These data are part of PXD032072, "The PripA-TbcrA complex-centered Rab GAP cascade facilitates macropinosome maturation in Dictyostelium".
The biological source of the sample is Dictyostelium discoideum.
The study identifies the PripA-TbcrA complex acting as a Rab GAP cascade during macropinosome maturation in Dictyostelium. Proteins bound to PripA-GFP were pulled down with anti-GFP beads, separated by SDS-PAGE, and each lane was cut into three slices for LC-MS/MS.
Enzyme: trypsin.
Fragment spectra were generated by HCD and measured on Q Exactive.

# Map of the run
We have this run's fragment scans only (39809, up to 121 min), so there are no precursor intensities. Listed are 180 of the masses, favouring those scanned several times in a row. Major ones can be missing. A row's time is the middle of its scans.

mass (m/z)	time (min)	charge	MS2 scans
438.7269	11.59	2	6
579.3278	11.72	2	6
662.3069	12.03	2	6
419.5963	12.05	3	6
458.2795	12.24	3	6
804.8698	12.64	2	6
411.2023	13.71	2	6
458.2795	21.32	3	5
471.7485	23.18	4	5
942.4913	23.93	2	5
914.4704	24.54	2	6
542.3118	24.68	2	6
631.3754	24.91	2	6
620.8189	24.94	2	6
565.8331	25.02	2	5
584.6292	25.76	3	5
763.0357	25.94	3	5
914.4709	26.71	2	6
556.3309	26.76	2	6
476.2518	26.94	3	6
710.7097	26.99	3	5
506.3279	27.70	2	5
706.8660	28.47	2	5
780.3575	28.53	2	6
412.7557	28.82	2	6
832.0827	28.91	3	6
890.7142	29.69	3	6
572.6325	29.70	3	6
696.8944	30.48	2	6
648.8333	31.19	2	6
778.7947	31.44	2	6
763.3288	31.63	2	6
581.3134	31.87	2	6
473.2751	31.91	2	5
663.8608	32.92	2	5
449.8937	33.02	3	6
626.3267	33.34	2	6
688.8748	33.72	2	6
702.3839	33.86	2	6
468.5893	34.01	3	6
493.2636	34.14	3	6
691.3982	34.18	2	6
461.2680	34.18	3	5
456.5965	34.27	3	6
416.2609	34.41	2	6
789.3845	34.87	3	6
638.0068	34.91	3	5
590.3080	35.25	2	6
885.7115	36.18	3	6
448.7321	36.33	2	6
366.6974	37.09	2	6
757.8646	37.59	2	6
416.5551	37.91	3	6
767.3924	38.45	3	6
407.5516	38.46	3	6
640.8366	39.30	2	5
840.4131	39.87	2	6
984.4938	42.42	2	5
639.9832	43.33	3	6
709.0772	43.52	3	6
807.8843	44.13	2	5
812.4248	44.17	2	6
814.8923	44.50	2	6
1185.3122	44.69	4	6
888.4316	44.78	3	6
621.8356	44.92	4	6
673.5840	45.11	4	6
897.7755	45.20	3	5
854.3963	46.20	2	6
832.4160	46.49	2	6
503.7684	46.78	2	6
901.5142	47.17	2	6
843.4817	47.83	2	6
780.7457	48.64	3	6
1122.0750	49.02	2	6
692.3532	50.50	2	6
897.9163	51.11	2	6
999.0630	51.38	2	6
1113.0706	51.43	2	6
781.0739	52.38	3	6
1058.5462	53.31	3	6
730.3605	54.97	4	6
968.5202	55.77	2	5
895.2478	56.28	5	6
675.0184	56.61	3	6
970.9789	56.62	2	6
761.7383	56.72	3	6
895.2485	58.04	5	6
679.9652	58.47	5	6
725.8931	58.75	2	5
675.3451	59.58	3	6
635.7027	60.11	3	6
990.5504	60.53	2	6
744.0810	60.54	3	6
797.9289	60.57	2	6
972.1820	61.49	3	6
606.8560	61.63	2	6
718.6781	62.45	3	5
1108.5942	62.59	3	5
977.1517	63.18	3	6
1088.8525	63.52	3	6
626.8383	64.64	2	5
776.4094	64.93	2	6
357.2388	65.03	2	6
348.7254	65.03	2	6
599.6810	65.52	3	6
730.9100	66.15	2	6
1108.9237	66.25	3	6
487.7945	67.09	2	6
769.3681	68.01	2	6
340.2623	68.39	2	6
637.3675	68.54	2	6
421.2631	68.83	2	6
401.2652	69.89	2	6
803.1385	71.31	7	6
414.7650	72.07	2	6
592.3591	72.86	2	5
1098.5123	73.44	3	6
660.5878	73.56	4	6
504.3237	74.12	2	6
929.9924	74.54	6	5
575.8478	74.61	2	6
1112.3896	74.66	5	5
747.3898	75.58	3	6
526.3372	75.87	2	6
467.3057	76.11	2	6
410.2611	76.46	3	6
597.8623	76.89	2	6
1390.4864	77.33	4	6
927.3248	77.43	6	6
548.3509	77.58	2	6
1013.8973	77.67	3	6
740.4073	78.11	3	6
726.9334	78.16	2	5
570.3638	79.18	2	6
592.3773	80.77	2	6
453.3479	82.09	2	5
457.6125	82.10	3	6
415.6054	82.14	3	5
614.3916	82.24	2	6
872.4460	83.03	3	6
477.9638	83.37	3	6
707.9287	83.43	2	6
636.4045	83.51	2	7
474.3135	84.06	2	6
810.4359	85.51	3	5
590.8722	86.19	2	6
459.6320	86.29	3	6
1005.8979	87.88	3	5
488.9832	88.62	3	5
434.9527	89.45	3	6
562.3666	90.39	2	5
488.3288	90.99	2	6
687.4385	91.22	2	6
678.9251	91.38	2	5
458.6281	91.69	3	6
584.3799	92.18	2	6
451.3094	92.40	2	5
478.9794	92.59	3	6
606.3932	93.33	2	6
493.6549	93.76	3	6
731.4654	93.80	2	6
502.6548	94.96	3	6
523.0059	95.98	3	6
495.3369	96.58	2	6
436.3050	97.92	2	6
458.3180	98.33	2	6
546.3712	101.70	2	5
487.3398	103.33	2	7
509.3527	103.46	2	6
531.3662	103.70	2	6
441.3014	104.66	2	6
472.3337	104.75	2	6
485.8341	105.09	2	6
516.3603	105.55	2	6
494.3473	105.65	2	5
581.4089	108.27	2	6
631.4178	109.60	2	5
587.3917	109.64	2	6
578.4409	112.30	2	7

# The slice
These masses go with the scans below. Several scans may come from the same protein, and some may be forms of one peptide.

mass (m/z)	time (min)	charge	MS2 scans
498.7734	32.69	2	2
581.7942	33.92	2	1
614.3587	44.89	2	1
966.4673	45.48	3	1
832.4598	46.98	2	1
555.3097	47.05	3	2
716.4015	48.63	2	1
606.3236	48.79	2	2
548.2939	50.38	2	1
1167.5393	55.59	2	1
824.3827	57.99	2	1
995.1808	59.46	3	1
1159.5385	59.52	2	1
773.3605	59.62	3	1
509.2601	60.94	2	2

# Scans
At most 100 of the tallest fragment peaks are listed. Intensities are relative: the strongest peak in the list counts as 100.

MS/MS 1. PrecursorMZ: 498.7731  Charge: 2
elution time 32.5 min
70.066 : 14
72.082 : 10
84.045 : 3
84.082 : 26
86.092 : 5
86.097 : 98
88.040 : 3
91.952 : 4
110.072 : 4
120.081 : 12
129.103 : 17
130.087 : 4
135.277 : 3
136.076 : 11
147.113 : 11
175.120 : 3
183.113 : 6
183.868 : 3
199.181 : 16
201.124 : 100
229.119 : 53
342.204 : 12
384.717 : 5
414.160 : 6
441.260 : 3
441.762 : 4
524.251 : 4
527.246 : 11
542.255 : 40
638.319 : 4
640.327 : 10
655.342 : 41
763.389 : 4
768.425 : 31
Matches:
1. IDLLHEEK	fairly confident, 90%
Source protein: Putative uncharacterized protein DDB_G0280555 (DDB_G0280555, Q54V85)
Ions assigned:
- immonium E-H2O, 84.045
- immonium K-NH3, 84.082
- immonium L/I, 86.097
- immonium D, 88.040
- immonium H, 110.072
- y1-H2O, 129.103
- y1-NH3, 130.087
- y1, 147.113
- a2, 201.124
- b2, 229.119
- b3, 342.204
- y6 2+, 384.717
- y4-H2O, 524.251
- y4, 542.255
- y5-NH3, 638.319
- y5, 655.342
- y6, 768.425

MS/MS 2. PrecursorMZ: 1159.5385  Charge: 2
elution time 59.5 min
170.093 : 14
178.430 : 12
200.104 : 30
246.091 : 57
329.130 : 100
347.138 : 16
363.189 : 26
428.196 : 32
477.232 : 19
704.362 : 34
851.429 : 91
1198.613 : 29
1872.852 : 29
Matches:
1. NMTVTQDDNTSFIFNLNSEK	fairly confident, 90%
Source protein: Calcium-dependent cell adhesion molecule 1 (cadA, P54657)
Ions assigned:
- b2, 246.091
- b3-H2O, 329.130
- b3, 347.138
- y3, 363.189
- b4-H2O, 428.196
- y4, 477.232
- y6, 704.362
- y7, 851.429
- y10, 1198.613
- y16, 1872.852

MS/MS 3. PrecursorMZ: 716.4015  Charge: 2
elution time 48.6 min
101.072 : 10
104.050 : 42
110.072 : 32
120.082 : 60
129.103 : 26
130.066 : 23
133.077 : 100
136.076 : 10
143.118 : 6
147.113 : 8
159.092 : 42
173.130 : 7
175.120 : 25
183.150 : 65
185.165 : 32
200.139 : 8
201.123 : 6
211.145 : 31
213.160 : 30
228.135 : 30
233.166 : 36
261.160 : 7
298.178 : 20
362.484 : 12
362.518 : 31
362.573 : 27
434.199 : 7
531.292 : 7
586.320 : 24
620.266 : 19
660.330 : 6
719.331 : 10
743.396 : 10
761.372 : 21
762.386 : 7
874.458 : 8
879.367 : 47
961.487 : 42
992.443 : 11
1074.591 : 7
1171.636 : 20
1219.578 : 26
Matches:
1. FLPLSLTEQQQK	confident, 99%
Source protein: Rhodanese domain-containing protein (DDB_G0277009, Q550W5)
Ions assigned:
- immonium Q, 101.072
- immonium F, 120.082
- y1-H2O, 129.103
- y1, 147.113
- a2, 233.166
- b2, 261.160
- internal PLS, 298.178
- y4, 531.292
- y10 2+, 586.320
- y5, 660.330
- y6, 761.372
- y7, 874.458
- y8, 961.487
- y9, 1074.591
- y10, 1171.636

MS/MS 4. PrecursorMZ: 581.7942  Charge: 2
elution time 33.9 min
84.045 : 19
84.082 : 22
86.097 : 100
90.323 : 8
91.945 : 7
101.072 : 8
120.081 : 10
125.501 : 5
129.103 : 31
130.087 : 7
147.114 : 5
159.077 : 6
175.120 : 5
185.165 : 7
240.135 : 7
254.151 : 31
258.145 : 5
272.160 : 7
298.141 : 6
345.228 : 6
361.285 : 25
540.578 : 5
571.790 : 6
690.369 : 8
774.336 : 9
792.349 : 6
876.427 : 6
Matches: no confident match

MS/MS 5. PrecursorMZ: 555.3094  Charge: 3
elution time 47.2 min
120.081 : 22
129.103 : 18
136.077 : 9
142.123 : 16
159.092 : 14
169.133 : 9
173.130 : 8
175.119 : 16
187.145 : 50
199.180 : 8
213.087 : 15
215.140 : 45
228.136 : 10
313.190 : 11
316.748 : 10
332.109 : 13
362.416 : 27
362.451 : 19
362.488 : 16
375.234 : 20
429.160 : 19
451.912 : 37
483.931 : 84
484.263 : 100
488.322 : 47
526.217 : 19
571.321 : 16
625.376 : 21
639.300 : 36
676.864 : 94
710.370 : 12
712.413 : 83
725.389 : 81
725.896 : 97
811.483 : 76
Matches:
1. LTPPDSEIVSHLTVR	confident, 99%
Source protein: Calcium-dependent cell adhesion molecule 1 (cadA, P54657)
Ions assigned:
- y1, 175.119
- a2, 187.145
- internal PD, 213.087
- b2, 215.140
- y5 2+, 313.190
- internal DSE, 332.109
- y3, 375.234
- internal PDSE, 429.160
- y13 3+, 483.931
- y13 3+ isotope, 484.263
- y4, 488.322
- internal PPDSE, 526.217
- y5, 625.376
- internal PPDSEI, 639.300
- y12 2+, 676.864
- y6, 712.413
- y13 2+, 725.389
- y13 2+ isotope, 725.896
- y7, 811.483

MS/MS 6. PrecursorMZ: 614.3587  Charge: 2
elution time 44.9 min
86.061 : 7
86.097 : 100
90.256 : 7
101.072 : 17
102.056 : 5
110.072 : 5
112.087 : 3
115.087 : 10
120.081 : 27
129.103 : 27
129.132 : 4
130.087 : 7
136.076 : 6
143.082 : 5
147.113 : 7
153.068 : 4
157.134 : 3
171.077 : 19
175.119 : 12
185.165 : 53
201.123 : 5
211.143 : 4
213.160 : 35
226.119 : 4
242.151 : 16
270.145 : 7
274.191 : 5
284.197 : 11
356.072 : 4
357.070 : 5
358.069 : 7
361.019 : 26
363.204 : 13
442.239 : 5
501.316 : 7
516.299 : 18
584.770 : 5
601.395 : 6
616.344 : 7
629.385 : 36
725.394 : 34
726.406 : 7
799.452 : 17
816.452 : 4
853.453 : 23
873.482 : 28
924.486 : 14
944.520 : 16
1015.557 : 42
Matches:
1. LVAAGSLDNIVR	confident, 99%
Source protein: General transcriptional corepressor tupA (tupA, O76734)
Ions assigned:
- immonium L/I, 86.097
- immonium R-NH3, 112.087
- internal AA-CO, 115.087
- internal AA, 143.082
- y1, 175.119
- a2, 185.165
- internal SL, 201.123
- b2, 213.160
- internal VAA, 242.151
- y2, 274.191
- b3, 284.197
- y4, 501.316
- y5, 616.344
- y8, 873.482
- y9, 944.520
- y10, 1015.557

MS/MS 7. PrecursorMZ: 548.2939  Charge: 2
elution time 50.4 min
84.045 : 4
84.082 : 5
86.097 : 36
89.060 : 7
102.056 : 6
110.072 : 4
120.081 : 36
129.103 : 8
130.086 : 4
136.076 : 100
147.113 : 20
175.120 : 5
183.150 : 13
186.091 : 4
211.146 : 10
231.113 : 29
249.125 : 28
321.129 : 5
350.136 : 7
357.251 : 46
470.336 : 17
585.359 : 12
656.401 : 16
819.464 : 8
Matches:
1. EFYADLPIK	confident, 99%
Source protein: Rhodanese domain-containing protein (DDB_G0277009, Q550W5)
Ions assigned:
- immonium E-H2O, 84.045
- immonium K-NH3, 84.082
- immonium L/I, 86.097
- a1, 102.056
- immonium F, 120.081
- y1-H2O, 129.103
- y1-NH3, 130.086
- immonium Y, 136.076
- y1, 147.113
- internal LP-CO, 183.150
- internal LP, 211.146
- a2, 249.125
- internal YAD, 350.136
- y3, 357.251
- y4, 470.336
- y5, 585.359
- y6, 656.401
- y7, 819.464

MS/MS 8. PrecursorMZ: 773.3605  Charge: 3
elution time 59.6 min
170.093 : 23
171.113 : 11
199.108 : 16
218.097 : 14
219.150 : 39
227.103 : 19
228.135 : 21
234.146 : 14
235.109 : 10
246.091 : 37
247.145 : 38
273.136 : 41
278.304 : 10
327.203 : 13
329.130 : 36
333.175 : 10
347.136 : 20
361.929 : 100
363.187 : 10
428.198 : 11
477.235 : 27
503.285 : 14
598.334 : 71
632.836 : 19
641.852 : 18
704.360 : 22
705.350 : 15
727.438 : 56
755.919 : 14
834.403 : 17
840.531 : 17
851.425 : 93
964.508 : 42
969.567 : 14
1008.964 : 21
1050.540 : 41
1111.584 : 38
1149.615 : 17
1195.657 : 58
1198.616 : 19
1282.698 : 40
Same neutral mass as scan 2, in a different charge state and at about the same time. The peaks in common include that scan's b2, b3, y3, y4, y6, y7 and y10.
Matches:
1. NMTVTQDDNTSFIFNLNSEK	fairly confident, 90%
Source protein: Calcium-dependent cell adhesion molecule 1 (cadA, P54657)
Ions assigned:
- a2, 218.097
- b2, 246.091
- b3-H2O, 329.130
- b3, 347.136
- y3, 363.187
- b4-H2O, 428.198
- y4, 477.235
- y6, 704.360
- y7-NH3, 834.403
- y7, 851.425
- y8, 964.508
- y9, 1111.584
- y10, 1198.616

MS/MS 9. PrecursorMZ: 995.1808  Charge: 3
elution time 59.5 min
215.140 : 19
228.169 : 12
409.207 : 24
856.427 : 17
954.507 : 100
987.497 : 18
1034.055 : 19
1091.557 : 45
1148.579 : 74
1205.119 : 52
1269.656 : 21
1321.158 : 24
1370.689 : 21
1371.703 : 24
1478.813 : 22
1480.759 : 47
Matches: not identified

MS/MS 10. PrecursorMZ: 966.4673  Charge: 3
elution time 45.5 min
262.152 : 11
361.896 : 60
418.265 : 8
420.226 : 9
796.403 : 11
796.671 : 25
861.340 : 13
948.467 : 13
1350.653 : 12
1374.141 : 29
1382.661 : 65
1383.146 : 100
Matches: unidentified

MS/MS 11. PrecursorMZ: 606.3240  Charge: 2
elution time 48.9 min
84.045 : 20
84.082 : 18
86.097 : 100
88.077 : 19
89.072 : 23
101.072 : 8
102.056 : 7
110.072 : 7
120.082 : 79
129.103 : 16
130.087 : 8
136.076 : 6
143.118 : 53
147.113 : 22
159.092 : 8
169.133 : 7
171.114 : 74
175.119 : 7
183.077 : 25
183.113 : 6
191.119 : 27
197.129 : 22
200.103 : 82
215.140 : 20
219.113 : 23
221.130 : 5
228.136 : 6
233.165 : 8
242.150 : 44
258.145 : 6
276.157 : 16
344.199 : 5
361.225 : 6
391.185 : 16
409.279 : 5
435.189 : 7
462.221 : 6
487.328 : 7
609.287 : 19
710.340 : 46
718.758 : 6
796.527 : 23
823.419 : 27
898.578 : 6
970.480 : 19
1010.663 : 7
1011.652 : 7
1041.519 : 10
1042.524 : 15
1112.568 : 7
Matches:
1. VAAFITFADEK	confident, 99%
Source protein: RNA-binding region RNP-1 domain-containing protein (DDB_G0275459, Q75K16)
Ions assigned:
- immonium E-H2O, 84.045
- immonium K-NH3, 84.082
- immonium L/I, 86.097
- immonium E, 102.056
- immonium F, 120.082
- y1-H2O, 129.103
- y1-NH3, 130.087
- a2, 143.118
- y1, 147.113
- b2, 171.114
- internal AF-CO, 191.119
- internal IT-H2O, 197.129
- internal IT, 215.140
- internal AF, 219.113
- b3, 242.150
- y2-H2O, 258.145
- y2, 276.157
- y3, 391.185
- internal TFAD, 435.189
- y4, 462.221
- y5, 609.287
- y6, 710.340
- y7, 823.419
- y8, 970.480
- y9, 1041.519
- y10, 1112.568

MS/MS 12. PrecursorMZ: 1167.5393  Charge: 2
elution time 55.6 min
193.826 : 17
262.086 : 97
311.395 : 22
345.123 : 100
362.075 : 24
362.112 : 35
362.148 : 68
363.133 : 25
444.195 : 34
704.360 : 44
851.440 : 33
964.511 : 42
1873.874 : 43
Against scan 2, this peptide measures about 16.00 Da heavier. Shared peaks include that scan's y6. Shifted by that mass: scan 2's b2 to 262.086, b3 to 363.133.
Matches:
1. NM(ox)TVTQDDNTSFIFNLNSEK	fairly confident, 90%
Source protein: Calcium-dependent cell adhesion molecule 1 (cadA, P54657)
Ions assigned:
- b2, 262.086
- b3-H2O, 345.123
- b3, 363.133
- b4-H2O, 444.195
- y6, 704.360
- y8, 964.511

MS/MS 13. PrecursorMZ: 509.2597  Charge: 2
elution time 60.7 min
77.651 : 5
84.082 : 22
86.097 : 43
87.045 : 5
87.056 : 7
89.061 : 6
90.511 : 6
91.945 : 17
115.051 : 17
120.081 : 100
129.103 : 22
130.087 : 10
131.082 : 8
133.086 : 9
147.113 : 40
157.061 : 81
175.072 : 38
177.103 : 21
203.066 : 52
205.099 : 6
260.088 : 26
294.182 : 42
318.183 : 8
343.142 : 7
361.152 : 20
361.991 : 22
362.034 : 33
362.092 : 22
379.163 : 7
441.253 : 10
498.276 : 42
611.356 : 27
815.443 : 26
Matches:
1. SDGFLGFFK	confident, 99%
Source protein: Mitochondrial substrate carrier family protein Q (mcfQ, Q76P23)
Ions assigned:
- immonium K-NH3, 84.082
- immonium L/I, 86.097
- immonium F, 120.081
- y1-H2O, 129.103
- y1-NH3, 130.087
- y1, 147.113
- a2, 175.072
- internal GF-CO, 177.103
- b2, 203.066
- internal GF, 205.099
- b3, 260.088
- y2, 294.182
- internal GFL, 318.183
- y3, 441.253
- y4, 498.276
- y5, 611.356
- y7, 815.443

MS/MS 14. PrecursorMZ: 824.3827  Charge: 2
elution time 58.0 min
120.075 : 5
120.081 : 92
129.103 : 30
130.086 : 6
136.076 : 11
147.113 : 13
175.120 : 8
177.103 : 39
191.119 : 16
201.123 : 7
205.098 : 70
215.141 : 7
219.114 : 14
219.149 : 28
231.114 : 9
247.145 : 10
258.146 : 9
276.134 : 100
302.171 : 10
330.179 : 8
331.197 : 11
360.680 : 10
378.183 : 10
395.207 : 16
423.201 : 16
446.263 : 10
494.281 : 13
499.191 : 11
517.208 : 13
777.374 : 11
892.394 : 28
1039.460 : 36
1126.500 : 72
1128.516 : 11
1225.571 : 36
Matches:
1. GFAFVSFDSEDAVEK	confident, 99%
Source protein: RNA-binding region RNP-1 domain-containing protein (DDB_G0275459, Q75K16)
Ions assigned:
- immonium F, 120.081
- y1-H2O, 129.103
- y1-NH3, 130.086
- y1, 147.113
- a2, 177.103
- internal FA-CO, 191.119
- b2, 205.098
- internal FA, 219.114
- internal FV-CO, 219.149
- internal FV, 247.145
- y2-H2O, 258.146
- b3, 276.134
- a4, 395.207
- b4, 423.201
- y4, 446.263
- y7, 777.374
- y8, 892.394
- y9, 1039.460
- y10, 1126.500
- y11, 1225.571

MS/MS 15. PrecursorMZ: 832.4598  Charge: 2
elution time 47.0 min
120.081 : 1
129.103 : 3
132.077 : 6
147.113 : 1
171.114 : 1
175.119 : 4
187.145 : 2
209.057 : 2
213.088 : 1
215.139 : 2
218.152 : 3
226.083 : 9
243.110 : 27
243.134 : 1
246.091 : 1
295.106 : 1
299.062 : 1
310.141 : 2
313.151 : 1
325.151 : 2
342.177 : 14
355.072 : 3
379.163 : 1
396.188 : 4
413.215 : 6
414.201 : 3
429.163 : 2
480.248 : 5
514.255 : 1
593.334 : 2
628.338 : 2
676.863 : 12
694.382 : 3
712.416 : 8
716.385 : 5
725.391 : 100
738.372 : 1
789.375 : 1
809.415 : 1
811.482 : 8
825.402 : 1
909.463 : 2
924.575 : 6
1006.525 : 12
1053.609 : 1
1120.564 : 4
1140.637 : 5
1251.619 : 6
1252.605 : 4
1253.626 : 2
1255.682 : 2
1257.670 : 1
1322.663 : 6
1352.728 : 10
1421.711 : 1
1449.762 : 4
The same neutral mass as scan 5, at another charge and at about the same time. Shared peaks include scan 5's b2, y1, y6, y7, y12 2+ and y13 2+.
Matches:
1. LTPPDSEIVSHLTVR	confident, 99%
Source protein: Calcium-dependent cell adhesion molecule 1 (cadA, P54657)
Ions assigned:
- y1, 175.119
- a2, 187.145
- internal PD, 213.088
- b2, 215.139
- internal EI, 243.134
- internal PPD, 310.141
- internal PDSE, 429.163
- y11 2+, 628.338
- y12 2+, 676.863
- y6, 712.416
- y13-H2O 2+, 716.385
- y13 2+, 725.391
- y7, 811.482
- y8, 924.575
- y9, 1053.609
- y10, 1140.637
- y11, 1255.682
- y12, 1352.728
- y13, 1449.762
Probably mixed in: NQVAMNPTNTIFDAK/2 at m/z 832.41, with y1 147.113, y2 218.152, b2 243.110, b3 342.177, b4 413.215, y4 480.248, y5 593.334, y6 694.382, y9 1006.525, y10 1120.564, y13 1421.711

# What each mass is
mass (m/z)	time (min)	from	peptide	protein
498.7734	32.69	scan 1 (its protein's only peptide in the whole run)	IDLLHEEK	DDB_G0280555 (rests on one peptide)
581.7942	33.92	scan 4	unassigned	-
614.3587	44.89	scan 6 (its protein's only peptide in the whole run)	LVAAGSLDNIVR	tupA (rests on one peptide)
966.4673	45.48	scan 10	unassigned	-
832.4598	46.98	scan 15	LTPPDSEIVSHLTVR	cadA
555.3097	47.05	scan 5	LTPPDSEIVSHLTVR	cadA
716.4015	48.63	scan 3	FLPLSLTEQQQK	Rhodanese domain-containing protein (Q550W5)
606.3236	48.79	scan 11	VAAFITFADEK	RNA-binding region RNP-1 domain-containing protein (Q75K16)
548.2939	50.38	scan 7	EFYADLPIK	Rhodanese domain-containing protein (Q550W5)
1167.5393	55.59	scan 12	NM(ox)TVTQDDNTSFIFNLNSEK	cadA
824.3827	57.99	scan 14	GFAFVSFDSEDAVEK	RNA-binding region RNP-1 domain-containing protein (Q75K16)
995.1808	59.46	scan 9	unassigned	-
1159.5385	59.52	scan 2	NMTVTQDDNTSFIFNLNSEK	cadA
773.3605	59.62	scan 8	NMTVTQDDNTSFIFNLNSEK	cadA
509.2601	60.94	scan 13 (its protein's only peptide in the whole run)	SDGFLGFFK	mcfQ (rests on one peptide)

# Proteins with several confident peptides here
- Scans 2, 5, 8, 12 and 15: 2 peptides of Calcium-dependent cell adhesion molecule 1 (cadA, P54657). These scans cover residues 143-157 and 194-213 of its 213 residues.
- Scans 3 and 7: 2 peptides of Rhodanese domain-containing protein (DDB_G0277009, Q550W5). These scans cover residues 116-127 and 159-167 of its 279 residues.
- Scans 11 and 14: 2 peptides of RNA-binding region RNP-1 domain-containing protein (DDB_G0275459, Q75K16). These scans cover residues 115-125 and 203-217 of its 299 residues.